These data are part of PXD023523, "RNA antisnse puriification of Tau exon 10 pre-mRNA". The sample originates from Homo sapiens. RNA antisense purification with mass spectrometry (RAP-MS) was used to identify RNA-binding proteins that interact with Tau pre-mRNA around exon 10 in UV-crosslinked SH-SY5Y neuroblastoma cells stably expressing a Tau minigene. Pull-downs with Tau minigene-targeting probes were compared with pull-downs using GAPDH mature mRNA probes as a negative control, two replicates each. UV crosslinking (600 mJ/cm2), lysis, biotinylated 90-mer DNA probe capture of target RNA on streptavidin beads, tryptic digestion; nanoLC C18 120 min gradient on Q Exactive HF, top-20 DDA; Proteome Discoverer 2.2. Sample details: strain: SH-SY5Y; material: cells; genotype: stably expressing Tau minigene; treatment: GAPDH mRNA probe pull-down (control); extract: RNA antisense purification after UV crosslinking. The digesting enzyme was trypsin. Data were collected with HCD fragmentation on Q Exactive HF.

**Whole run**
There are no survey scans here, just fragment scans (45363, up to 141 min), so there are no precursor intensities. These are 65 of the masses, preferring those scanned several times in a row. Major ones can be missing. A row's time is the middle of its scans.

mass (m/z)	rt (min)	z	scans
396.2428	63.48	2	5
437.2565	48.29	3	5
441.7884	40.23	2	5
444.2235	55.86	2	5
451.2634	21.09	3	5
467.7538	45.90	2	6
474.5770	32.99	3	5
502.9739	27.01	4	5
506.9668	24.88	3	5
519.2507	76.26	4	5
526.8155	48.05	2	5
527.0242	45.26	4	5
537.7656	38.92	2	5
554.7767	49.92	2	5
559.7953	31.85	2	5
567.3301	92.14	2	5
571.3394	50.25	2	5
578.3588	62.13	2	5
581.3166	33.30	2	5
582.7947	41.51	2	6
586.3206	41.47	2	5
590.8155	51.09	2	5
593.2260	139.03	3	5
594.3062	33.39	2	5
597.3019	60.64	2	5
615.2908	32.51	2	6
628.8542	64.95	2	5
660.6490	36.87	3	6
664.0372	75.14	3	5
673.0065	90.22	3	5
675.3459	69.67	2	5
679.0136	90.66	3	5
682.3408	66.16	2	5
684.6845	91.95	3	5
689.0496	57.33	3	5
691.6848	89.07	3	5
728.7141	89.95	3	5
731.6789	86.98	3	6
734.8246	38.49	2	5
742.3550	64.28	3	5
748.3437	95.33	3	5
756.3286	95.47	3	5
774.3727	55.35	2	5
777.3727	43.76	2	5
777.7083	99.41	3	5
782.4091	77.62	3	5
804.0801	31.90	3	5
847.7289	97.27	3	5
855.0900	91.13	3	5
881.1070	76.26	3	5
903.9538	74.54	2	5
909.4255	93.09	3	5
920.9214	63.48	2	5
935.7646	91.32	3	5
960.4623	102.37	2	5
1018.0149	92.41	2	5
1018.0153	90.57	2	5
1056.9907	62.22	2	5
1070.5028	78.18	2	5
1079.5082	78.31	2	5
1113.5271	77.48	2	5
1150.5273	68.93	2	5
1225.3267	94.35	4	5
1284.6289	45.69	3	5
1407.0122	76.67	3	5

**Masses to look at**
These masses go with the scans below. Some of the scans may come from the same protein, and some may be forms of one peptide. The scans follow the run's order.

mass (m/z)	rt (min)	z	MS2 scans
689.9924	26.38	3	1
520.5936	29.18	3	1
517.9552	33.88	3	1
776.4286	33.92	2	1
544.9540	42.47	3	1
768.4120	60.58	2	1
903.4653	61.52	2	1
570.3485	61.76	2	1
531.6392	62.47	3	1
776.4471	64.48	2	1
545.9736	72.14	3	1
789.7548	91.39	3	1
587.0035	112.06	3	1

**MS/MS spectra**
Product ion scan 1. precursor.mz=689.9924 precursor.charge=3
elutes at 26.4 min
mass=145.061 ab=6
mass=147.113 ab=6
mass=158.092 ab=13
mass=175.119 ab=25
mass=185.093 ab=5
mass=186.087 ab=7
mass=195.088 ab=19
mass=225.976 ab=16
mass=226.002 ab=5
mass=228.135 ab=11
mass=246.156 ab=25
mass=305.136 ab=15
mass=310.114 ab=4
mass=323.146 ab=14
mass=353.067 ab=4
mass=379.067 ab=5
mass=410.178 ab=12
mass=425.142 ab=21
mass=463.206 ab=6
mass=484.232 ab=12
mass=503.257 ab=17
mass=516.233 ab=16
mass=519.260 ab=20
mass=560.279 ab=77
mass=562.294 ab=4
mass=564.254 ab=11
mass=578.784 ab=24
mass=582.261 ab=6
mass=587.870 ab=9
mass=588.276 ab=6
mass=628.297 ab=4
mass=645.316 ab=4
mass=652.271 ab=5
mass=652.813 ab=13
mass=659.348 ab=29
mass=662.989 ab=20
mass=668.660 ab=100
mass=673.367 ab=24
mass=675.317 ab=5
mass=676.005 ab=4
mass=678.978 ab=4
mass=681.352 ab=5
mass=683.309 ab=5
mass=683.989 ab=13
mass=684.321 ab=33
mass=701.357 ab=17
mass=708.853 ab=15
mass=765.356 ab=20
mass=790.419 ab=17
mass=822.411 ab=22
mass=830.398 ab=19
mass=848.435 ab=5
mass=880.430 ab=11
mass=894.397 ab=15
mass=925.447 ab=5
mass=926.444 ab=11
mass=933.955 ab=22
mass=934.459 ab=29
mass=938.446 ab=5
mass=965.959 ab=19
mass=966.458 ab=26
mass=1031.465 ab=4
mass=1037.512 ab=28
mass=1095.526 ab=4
Top candidate: HGDDLRNTKHEISEM(ox)NR
P(correct): 0.99
Alternative assignments: n/a
From: Keratin, type II cytoskeletal 5 (KRT5, P13647) (or a close relative), a common contaminant
Fragment matches: y1-NH3 at 158.092 | y1 at 175.119 | b2 at 195.088 | b3 at 310.114 | b4 at 425.142 | y8-CH4SO++ at 484.232 | y8++ at 516.233 | b9++ at 519.260 | b10-H2O++ at 578.784 | y5-CH4SO at 588.276 | y5 at 652.271 | prec-CH4SO+++ at 668.660 | prec-H2O+++ at 683.989 | prec-NH3+++ at 684.321 | y6-CH4SO at 701.357 | b12++ at 708.853 | y6 at 765.356 | y13-CH4SO++ at 790.419 | y13++ at 822.411 | y7-CH4SO at 830.398 | y7 at 894.397 | y16-CH4SO++ at 933.955 | y16-CH4SO++ isotope at 934.459 | y16++ at 965.959 | y16++ isotope at 966.458 | y8 at 1031.465 | b9 at 1037.512

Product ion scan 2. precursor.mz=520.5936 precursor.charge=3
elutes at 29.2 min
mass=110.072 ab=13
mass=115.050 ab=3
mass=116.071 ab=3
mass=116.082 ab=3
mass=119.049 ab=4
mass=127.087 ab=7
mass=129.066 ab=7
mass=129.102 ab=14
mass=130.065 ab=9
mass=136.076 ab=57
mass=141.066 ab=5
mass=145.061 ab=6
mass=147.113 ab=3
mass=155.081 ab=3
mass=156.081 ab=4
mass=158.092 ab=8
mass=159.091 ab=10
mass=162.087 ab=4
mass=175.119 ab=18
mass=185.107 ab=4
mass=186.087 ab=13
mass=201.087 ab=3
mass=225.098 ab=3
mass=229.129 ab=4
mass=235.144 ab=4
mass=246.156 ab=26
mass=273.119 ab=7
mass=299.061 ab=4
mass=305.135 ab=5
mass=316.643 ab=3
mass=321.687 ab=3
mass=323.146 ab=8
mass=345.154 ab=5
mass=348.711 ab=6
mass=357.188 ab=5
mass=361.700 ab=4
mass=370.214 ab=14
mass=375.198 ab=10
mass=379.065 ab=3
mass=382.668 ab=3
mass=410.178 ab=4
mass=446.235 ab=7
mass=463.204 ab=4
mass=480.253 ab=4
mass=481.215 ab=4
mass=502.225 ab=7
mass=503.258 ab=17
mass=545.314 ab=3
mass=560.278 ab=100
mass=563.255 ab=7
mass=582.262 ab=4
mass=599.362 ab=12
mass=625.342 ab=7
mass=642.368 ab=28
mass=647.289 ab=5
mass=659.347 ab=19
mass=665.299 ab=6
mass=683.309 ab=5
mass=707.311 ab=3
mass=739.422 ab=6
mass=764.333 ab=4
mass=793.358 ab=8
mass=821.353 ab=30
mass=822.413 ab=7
Top candidate: RGFSDSGGGPPAK(carb)QR
P(correct): 0.85
Alternative assignments: n/a
From: Pinin (PNN, Q9H307)
Fragment matches: y1-NH3 at 158.092 | y1 at 175.119 | y3-NH3++ at 229.129 | b6-H2O++ at 316.643 | y5++ at 321.687 | b7-H2O++ at 345.154 | y6-NH3++ at 361.700 | y6++ at 370.214 | b8++ at 382.668 | y4 at 545.314 | b5 at 563.255 | y5-NH3 at 625.342 | y5 at 642.368 | b7 at 707.311 | y6 at 739.422 | b8 at 764.333 | a9 at 793.358 | b9 at 821.353

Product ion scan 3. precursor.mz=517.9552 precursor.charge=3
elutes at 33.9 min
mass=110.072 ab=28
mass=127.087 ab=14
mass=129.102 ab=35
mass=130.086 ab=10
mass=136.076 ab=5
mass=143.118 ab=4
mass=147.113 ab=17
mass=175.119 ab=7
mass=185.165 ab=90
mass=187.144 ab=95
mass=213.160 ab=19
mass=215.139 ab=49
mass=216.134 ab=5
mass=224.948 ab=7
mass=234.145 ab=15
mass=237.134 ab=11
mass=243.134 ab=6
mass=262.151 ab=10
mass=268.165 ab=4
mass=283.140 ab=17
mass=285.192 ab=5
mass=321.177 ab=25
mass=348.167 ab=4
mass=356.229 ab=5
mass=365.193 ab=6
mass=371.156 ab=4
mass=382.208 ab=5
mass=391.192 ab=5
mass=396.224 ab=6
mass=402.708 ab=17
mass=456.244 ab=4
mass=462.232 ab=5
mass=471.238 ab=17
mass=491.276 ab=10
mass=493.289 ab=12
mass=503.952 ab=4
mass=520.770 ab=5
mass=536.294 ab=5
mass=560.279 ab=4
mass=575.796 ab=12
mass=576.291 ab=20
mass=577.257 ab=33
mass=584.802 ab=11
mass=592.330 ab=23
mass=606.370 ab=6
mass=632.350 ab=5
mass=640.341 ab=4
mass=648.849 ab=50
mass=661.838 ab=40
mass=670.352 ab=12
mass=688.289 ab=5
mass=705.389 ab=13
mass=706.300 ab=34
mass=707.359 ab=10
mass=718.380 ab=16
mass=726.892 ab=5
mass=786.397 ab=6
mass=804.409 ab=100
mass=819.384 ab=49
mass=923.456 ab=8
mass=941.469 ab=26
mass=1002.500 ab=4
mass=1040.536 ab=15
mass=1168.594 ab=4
Top candidate: VLK(carb)QVHPDTGISSK
P(correct): 0.90
Alternative assignments: n/a
From: Histone H2B type 3-B (H2BC26, Q8N257) (or a close relative)
Fragment matches: H immonium at 110.072 | y1-H2O at 129.102 | y1-NH3 at 130.086 | y1 at 147.113 | a2 at 185.165 | b2 at 213.160 | y2-H2O at 216.134 | y2 at 234.145 | int. VH at 237.134 | int. LK(carb) at 285.192 | y3 at 321.177 | int. QVH at 365.193 | int. PDTG at 371.156 | y8++ at 402.708 | y9-H2O++ at 462.232 | y9++ at 471.238 | y10++ at 520.770 | int. K(carb)QVH at 536.294 | y11-H2O++ at 575.796 | y11-NH3++ at 576.291 | y11++ at 584.802 | y6 at 592.330 | y12-NH3++ at 661.838 | y12++ at 670.352 | y7 at 707.359 | y13-NH3++ at 718.380 | y13++ at 726.892 | y8-H2O at 786.397 | y8 at 804.409 | y9-H2O at 923.456 | y9 at 941.469 | y10 at 1040.536 | y11 at 1168.594

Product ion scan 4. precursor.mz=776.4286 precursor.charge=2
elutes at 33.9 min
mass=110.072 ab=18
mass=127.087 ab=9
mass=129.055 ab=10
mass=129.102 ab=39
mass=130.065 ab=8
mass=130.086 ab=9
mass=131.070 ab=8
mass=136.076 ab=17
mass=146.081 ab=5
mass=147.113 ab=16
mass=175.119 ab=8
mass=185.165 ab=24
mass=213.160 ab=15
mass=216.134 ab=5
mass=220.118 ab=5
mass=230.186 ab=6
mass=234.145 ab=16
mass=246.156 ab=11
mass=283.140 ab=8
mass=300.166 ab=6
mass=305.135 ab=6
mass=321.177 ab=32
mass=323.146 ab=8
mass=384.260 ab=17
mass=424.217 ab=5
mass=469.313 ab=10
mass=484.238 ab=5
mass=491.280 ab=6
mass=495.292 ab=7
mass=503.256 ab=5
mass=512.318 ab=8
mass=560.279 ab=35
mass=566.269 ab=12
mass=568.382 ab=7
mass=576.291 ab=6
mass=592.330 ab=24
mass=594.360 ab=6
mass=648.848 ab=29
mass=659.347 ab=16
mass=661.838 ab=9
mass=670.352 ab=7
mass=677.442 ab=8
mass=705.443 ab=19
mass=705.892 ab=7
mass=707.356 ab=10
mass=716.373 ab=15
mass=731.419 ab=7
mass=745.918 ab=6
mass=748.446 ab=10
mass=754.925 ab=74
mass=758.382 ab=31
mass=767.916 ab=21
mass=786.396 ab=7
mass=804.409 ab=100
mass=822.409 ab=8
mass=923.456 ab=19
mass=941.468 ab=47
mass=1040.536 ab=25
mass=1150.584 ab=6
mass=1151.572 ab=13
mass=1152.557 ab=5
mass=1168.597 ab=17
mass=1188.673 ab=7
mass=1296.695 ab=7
Same neutral mass as scan 3, at another charge and at about the same time. The peaks in common include scan 3's y3, y6, y7, y8, y9, y10, y11 and y12++.
Top candidate: VLK(carb)QVHPDTGISSK
P(correct): 0.85
Alternative assignments: (carb)-VLKQVHPDTGISSK - 0.05
Same sequence; the site is what is uncertain.
From: Histone H2B type 3-B (H2BC26, Q8N257) (or a close relative)
Fragment matches (first sequence): H immonium at 110.072 | y1-H2O at 129.102 | y1-NH3 at 130.086 | y1 at 147.113 | a2 at 185.165 | b2 at 213.160 | y2-H2O at 216.134 | y2 at 234.145 | int. K(carb)Q at 300.166 | y3 at 321.177 | b3 at 384.260 | int. PDTGI at 484.238 | y5 at 491.280 | b4-NH3 at 495.292 | b4 at 512.318 | y11-NH3++ at 576.291 | y6 at 592.330 | b5-NH3 at 594.360 | y12-NH3++ at 661.838 | y12++ at 670.352 | y7 at 707.356 | b6-NH3 at 731.419 | b6 at 748.446 | prec-NH3++ at 767.916 | y8-H2O at 786.396 | y8 at 804.409 | y9-H2O at 923.456 | y9 at 941.468 | y10 at 1040.536 | y11-H2O at 1150.584 | y11-NH3 at 1151.572 | y11 at 1168.597

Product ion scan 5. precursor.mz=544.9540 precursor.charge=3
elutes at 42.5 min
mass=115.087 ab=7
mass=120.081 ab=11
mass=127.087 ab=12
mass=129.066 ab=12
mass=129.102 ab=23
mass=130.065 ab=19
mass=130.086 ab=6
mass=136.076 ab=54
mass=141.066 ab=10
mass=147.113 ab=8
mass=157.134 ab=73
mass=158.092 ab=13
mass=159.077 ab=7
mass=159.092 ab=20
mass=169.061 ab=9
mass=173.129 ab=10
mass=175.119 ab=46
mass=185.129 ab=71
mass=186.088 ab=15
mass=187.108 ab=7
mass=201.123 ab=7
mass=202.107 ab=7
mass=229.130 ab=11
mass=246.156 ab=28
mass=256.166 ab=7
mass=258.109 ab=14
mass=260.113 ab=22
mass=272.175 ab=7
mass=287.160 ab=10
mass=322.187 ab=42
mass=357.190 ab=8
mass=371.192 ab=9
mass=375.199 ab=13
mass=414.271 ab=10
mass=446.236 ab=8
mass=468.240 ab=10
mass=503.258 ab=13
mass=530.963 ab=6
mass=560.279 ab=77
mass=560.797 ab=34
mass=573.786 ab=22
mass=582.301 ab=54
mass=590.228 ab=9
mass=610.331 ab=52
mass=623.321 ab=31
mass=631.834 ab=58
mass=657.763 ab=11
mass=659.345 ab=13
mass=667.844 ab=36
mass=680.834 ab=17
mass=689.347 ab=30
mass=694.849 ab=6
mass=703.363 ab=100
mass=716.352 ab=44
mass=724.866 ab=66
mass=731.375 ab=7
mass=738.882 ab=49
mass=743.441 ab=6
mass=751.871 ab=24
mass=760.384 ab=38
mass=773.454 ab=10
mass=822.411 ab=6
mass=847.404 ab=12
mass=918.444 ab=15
Top candidate: LAADVGK(carb)AGAEREFR
P(correct): 0.90
Alternative assignments: n/a
From: ADP/ATP translocase 2 (SLC25A5, P05141)
Fragment matches: F immonium at 120.081 | int. AG at 129.066 | a2 at 157.134 | y1-NH3 at 158.092 | y1 at 175.119 | b2 at 185.129 | int. GK(carb) at 229.130 | b3 at 256.166 | int. AAD at 258.109 | y2 at 322.187 | int. AER at 357.190 | b4 at 371.192 | y8++ at 468.240 | y10-NH3++ at 573.786 | y10++ at 582.301 | y11-NH3++ at 623.321 | y11++ at 631.834 | y12-NH3++ at 680.834 | y12++ at 689.347 | y13-NH3++ at 716.352 | y13++ at 724.866 | y14-NH3++ at 751.871 | y14++ at 760.384 | y7-NH3 at 847.404 | y8-NH3 at 918.444

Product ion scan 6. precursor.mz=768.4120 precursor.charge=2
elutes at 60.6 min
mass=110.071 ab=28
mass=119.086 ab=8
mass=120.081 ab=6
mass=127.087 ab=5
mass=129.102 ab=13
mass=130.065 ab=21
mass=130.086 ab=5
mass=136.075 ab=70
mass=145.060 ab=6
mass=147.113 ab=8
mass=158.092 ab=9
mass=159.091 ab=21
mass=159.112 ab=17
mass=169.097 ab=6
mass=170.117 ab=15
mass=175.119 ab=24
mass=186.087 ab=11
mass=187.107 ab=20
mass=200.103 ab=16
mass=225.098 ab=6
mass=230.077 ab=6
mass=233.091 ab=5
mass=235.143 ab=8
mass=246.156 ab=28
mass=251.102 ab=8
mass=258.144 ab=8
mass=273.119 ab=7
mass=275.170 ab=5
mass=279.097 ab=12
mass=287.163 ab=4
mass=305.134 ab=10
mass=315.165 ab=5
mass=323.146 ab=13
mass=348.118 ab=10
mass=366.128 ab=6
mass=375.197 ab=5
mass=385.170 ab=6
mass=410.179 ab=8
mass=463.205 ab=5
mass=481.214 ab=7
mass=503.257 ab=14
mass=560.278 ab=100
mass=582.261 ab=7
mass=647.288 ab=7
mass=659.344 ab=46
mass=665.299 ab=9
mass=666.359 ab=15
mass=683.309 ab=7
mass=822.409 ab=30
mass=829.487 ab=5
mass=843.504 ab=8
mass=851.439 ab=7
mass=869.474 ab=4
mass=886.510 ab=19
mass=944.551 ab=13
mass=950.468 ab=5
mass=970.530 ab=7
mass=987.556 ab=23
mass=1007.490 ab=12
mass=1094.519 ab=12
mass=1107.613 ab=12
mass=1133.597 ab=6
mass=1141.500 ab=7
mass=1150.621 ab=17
Top candidate: SVAQYTGGIAK(carb)LER
P(correct): 0.80
Alternative assignments: n/a
From: Mitochondrial-processing peptidase subunit alpha (PMPCA, Q10713), if the peptide is right
Fragment matches: Y immonium at 136.075 | y1-NH3 at 158.092 | a2 at 159.112 | b2-H2O at 169.097 | y1 at 175.119 | b2 at 187.107 | b3 at 258.144 | y12-H2O++ at 666.359 | y7 at 829.487 | y8-NH3 at 869.474 | y8 at 886.510 | y9-NH3 at 970.530 | y9 at 987.556 | y10-NH3 at 1133.597 | y10 at 1150.621

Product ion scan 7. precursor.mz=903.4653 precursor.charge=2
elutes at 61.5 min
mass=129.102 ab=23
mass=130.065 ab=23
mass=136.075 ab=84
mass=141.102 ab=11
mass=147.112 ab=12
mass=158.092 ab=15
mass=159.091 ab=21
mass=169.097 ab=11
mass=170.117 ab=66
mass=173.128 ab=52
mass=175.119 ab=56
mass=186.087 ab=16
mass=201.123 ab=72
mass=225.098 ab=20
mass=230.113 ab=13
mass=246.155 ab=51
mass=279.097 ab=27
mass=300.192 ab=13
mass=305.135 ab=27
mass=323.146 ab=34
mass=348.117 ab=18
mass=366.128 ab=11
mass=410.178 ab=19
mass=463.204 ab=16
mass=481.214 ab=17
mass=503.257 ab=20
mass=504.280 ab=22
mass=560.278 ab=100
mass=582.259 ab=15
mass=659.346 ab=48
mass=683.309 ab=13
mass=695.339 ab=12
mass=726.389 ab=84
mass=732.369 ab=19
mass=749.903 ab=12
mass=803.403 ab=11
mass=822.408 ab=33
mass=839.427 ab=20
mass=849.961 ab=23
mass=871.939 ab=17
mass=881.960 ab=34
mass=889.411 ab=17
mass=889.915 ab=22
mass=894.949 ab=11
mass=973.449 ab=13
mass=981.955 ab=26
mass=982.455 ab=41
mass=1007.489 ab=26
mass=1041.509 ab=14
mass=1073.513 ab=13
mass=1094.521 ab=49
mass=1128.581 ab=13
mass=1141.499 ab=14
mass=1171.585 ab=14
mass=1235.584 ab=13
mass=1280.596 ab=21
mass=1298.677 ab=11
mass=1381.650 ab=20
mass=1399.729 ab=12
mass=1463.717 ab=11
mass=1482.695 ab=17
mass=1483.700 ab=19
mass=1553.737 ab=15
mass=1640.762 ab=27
Top candidate: none found

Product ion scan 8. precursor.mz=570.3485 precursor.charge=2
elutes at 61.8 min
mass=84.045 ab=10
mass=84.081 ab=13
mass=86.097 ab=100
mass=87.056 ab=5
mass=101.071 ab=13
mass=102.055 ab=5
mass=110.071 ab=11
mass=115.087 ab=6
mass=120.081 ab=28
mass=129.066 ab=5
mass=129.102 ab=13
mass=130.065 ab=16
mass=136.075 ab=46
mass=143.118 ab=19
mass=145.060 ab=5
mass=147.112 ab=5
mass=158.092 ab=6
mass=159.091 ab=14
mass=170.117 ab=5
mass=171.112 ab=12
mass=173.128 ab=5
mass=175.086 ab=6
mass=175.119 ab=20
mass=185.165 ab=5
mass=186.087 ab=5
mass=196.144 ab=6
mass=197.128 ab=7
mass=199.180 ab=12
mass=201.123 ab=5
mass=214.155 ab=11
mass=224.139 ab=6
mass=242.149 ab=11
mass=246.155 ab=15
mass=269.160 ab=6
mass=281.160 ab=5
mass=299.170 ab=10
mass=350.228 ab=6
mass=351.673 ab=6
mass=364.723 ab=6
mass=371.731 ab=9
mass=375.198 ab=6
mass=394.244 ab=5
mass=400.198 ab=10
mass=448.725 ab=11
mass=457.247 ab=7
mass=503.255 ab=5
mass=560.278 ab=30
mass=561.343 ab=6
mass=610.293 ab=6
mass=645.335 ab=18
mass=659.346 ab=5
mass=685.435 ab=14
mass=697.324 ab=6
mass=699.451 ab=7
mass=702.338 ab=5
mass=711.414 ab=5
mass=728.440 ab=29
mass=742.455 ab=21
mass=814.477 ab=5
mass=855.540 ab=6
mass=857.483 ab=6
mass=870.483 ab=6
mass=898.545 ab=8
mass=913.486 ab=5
Top candidate: QLGLPTALK(carb)R
P(correct): 0.35
Alternative assignments: n/a
From: mRNA turnover protein 4 homolog (MRTO4, Q9UKD2), if the peptide is right
Fragment matches: Q-NH3 immonium at 84.045 | L/I immonium at 86.097 | a1 at 101.071 | y1-NH3 at 158.092 | y1 at 175.119 | a2 at 214.155 | b2-H2O at 224.139 | b2 at 242.149 | b3-H2O at 281.160 | b3 at 299.170 | y6++ at 364.723 | b4-H2O at 394.244 | prec-H2O++ at 561.343 | y6-NH3 at 711.414 | y6 at 728.440 | y8 at 898.545

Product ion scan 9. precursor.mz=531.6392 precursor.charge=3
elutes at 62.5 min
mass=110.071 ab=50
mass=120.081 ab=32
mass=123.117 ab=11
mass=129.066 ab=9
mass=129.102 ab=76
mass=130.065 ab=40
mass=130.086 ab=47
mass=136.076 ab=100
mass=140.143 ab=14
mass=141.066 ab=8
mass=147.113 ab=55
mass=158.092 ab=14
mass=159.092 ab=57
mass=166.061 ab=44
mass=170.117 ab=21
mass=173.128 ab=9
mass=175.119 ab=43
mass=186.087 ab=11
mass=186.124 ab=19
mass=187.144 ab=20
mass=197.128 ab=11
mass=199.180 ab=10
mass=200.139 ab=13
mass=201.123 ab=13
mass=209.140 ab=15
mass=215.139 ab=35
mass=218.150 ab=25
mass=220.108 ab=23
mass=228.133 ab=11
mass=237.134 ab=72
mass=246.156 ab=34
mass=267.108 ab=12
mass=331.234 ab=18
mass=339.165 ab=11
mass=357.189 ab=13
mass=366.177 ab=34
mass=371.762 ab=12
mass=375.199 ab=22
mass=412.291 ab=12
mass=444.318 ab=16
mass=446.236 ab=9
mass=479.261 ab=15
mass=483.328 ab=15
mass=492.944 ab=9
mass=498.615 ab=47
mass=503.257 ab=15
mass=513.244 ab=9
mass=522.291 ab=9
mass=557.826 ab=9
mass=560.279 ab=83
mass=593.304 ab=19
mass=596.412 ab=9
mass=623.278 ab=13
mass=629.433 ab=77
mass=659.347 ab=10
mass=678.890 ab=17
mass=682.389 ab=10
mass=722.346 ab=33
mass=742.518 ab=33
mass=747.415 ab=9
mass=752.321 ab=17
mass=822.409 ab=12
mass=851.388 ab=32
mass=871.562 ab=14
Top candidate: VHELNEEIGKLLAK
P(correct): 0.99
Alternative assignments: n/a
From: Putative RNA-binding protein Luc7-like 1 (LUC7L, Q9NQ29) (or a close relative)
Fragment matches: H immonium at 110.071 | y1-H2O at 129.102 | y1-NH3 at 130.086 | y1 at 147.113 | y2-H2O at 200.139 | y2-NH3 at 201.123 | a2 at 209.140 | y2 at 218.150 | b2 at 237.134 | y3 at 331.234 | b3 at 366.177 | y7++ at 371.762 | int. IGKL at 412.291 | y4 at 444.318 | b4 at 479.261 | y13+++ at 498.615 | y10++ at 557.826 | b5 at 593.304 | y6 at 629.433 | y12++ at 678.890 | b6 at 722.346 | y7 at 742.518 | y13++ at 747.415 | b7 at 851.388 | y8 at 871.562

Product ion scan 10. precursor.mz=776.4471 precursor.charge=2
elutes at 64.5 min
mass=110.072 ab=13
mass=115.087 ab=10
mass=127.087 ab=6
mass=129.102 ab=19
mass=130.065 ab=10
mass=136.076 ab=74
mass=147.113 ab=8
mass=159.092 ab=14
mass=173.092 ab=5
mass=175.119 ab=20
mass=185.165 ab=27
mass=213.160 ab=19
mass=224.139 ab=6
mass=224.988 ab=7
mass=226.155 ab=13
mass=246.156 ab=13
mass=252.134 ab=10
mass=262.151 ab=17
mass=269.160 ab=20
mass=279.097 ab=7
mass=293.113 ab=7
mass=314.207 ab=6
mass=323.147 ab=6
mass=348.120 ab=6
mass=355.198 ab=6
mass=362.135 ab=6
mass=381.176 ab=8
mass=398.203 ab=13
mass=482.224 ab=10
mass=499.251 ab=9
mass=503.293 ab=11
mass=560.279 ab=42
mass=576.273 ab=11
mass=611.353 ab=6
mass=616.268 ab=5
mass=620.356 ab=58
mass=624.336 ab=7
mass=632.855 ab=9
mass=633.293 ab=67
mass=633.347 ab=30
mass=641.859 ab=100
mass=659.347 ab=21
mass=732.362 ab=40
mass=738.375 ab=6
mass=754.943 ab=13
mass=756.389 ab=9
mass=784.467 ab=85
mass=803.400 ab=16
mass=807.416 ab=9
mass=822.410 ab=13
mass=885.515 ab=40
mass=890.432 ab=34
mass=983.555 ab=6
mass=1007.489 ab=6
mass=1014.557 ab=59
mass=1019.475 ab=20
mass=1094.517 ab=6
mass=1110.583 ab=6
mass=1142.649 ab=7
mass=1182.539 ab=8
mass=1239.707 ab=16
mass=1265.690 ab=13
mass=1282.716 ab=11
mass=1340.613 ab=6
Top candidate: VGIPK(carb)ETPALTINR
P(correct): 0.30
Alternative assignments: (carb)-VGIPKETPALTINR - 0.05
Same sequence; the site is what is uncertain.
From: 3-ketoacyl-CoA thiolase, mitochondrial (ACAA2, P42765), if the peptide is right
Fragment matches (first sequence): a2 at 129.102 | y1 at 175.119 | int. PK(carb)E at 398.203 | int. PK(carb)ET at 499.251 | y4 at 503.293 | y11-H2O++ at 632.855 | y11-NH3++ at 633.347 | y11++ at 641.859 | y7 at 784.467 | y8 at 885.515 | y9 at 1014.557 | y11-NH3 at 1265.690 | y11 at 1282.716

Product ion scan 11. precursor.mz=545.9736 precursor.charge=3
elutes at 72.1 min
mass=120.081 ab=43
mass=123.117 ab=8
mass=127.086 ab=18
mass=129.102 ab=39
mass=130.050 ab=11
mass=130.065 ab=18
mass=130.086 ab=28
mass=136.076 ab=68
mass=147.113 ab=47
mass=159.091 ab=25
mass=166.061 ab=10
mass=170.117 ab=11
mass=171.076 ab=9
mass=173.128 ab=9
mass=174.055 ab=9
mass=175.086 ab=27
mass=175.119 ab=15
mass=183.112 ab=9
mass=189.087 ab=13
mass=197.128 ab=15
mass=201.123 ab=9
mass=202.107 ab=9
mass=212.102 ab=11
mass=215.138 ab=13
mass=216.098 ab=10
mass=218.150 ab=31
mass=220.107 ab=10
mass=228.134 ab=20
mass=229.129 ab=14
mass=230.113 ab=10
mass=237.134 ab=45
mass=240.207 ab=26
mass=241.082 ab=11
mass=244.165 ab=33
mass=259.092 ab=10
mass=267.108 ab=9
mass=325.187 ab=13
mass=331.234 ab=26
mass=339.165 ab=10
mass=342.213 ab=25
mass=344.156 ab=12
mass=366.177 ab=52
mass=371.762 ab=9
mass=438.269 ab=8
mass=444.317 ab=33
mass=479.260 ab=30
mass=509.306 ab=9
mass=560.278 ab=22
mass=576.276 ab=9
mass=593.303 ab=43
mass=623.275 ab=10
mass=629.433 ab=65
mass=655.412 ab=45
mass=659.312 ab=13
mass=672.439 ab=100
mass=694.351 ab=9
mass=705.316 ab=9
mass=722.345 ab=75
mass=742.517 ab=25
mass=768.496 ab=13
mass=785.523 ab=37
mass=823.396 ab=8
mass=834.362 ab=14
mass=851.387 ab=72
Relative to scan 9, the neutral mass is about 43.00 Da heavier. Recurring here: scan 9's b4, b5, b6, b7, y1, y2, y3 and y4. Moved by the same mass: scan 9's y6 to 672.439, y7 to 785.523.
Top candidate: VHELNEEIGK(carb)LLAK
P(correct): 0.90
Alternative assignments: n/a
From: Putative RNA-binding protein Luc7-like 1 (LUC7L, Q9NQ29) (or a close relative)
Fragment matches: y1-H2O at 129.102 | y1-NH3 at 130.086 | y1 at 147.113 | y2-NH3 at 201.123 | y2 at 218.150 | int. LN at 228.134 | int. GK(carb) at 229.129 | b2 at 237.134 | int. EE-H2O at 241.082 | int. EE at 259.092 | int. HE at 267.108 | y3 at 331.234 | int. IGK(carb) at 342.213 | b3 at 366.177 | y4 at 444.317 | b4 at 479.260 | b5-NH3 at 576.276 | b5 at 593.303 | y6-NH3 at 655.412 | y6 at 672.439 | a6 at 694.351 | b6-NH3 at 705.316 | b6 at 722.345 | y7-NH3 at 768.496 | y7 at 785.523 | a7 at 823.396 | b7-NH3 at 834.362 | b7 at 851.387

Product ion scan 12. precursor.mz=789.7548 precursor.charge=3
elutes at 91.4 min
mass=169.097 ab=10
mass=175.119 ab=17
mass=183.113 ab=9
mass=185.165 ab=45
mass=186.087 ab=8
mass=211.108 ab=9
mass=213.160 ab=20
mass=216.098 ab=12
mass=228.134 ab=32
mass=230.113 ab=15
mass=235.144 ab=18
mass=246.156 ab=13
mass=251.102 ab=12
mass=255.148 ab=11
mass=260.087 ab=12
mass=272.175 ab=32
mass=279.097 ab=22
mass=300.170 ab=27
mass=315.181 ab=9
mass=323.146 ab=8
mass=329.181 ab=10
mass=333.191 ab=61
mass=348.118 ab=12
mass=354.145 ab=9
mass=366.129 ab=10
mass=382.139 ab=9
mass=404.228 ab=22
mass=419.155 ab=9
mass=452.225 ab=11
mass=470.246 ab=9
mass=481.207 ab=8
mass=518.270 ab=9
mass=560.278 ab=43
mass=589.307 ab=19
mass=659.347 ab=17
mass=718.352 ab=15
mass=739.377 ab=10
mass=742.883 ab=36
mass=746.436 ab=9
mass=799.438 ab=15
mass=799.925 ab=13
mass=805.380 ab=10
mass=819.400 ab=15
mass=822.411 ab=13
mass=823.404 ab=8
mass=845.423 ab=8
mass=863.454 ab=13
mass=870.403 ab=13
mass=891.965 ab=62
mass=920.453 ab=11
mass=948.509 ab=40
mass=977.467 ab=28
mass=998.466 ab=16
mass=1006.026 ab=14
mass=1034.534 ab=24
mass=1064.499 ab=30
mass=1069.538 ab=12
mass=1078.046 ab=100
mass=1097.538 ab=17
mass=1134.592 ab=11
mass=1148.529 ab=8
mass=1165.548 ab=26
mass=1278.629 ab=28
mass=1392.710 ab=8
Top candidate: VLSGDLGQLPTGIRDFVEHSAR
P(correct): 0.99
Alternative assignments: n/a
From: Phosphoenolpyruvate carboxykinase [GTP], mitochondrial (PCK2, Q16822)
Fragment matches: y1 at 175.119 | a2 at 185.165 | int. GQ at 186.087 | b2 at 213.160 | y2 at 246.156 | int. SGD at 260.087 | y3-H2O at 315.181 | y3 at 333.191 | y4 at 470.246 | int. RDFV at 518.270 | y13++ at 742.883 | y7 at 845.423 | y15++ at 863.454 | y16++ at 891.965 | y17++ at 948.509 | y18++ at 1006.026 | y19++ at 1034.534 | y20-NH3++ at 1069.538 | y20++ at 1078.046 | y21++ at 1134.592

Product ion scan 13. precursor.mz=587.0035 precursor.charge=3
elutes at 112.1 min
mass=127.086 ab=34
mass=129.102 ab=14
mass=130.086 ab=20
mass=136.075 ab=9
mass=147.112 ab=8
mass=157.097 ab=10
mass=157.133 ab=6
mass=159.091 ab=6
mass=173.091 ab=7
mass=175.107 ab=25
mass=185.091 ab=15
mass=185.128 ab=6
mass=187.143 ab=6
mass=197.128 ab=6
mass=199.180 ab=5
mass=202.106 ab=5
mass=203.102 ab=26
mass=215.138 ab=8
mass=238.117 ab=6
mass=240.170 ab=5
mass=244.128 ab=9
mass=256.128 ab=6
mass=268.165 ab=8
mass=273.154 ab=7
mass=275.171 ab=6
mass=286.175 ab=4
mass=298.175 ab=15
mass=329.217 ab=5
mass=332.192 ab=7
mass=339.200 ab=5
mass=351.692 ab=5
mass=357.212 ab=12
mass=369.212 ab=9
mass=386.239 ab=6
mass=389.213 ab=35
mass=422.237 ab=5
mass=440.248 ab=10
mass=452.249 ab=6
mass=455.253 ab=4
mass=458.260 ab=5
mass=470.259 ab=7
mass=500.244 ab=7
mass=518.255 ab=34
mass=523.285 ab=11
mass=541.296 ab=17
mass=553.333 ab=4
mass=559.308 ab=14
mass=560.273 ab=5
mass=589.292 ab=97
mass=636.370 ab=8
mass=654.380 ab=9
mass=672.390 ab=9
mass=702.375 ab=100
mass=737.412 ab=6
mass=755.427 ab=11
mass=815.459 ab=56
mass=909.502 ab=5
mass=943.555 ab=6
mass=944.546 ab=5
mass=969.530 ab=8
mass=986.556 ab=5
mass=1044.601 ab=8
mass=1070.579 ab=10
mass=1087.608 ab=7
Top candidate: TTLTAAITK(carb)ILAEGGGAK
P(correct): 0.90
Alternative assignments: n/a
From: Elongation factor Tu, mitochondrial (TUFM, P49411)
Fragment matches: y1-H2O at 129.102 | y1-NH3 at 130.086 | y1 at 147.112 | int. AI-CO at 157.133 | int. TA at 173.091 | a2 at 175.107 | b2-H2O at 185.091 | int. AI at 185.128 | int. TL-CO at 187.143 | int. TL-H2O at 197.128 | b2 at 203.102 | int. TL at 215.138 | int. TAA at 244.128 | int. LTA-H2O at 268.165 | int. TK(carb) at 273.154 | y3 at 275.171 | int. LTA at 286.175 | b3-H2O at 298.175 | y4 at 332.192 | y8++ at 351.692 | int. LTAA at 357.212 | int. ITK(carb) at 386.239 | y5 at 389.213 | b5-H2O at 470.259 | y6-H2O at 500.244 | y6 at 518.255 | b6-H2O at 541.296 | b6 at 559.308 | y7 at 589.292 | y13++ at 636.370 | b7-H2O at 654.380 | b7 at 672.390 | y8 at 702.375 | b8-H2O at 755.427 | y9 at 815.459 | b9 at 944.546 | y10-NH3 at 969.530 | y10 at 986.556 | y11-NH3 at 1070.579 | y11 at 1087.608

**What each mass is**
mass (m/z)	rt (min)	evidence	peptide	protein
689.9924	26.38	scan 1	HGDDLRNTKHEISEM(ox)NR	KRT5 (or a close relative), a contaminant
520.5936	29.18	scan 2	RGFSDSGGGPPAK(carb)QR	PNN
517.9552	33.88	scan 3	VLK(carb)QVHPDTGISSK	H2BC26 (or a close relative)
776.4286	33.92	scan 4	VLK(carb)QVHPDTGISSK (site uncertain)	H2BC26 (or a close relative)
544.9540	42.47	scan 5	LAADVGK(carb)AGAEREFR	SLC25A5
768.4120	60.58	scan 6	SVAQYTGGIAK(carb)LER (uncertain)	PMPCA, if the peptide is right
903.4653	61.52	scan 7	unknown	-
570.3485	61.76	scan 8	QLGLPTALK(carb)R (only a guess)	MRTO4, if the peptide is right
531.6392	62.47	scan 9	VHELNEEIGKLLAK	LUC7L (or a close relative)
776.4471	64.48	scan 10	VGIPK(carb)ETPALTINR (only a guess)	ACAA2, if the peptide is right
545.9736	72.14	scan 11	VHELNEEIGK(carb)LLAK	LUC7L (or a close relative)
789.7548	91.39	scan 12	VLSGDLGQLPTGIRDFVEHSAR	PCK2
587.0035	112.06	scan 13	TTLTAAITK(carb)ILAEGGGAK	TUFM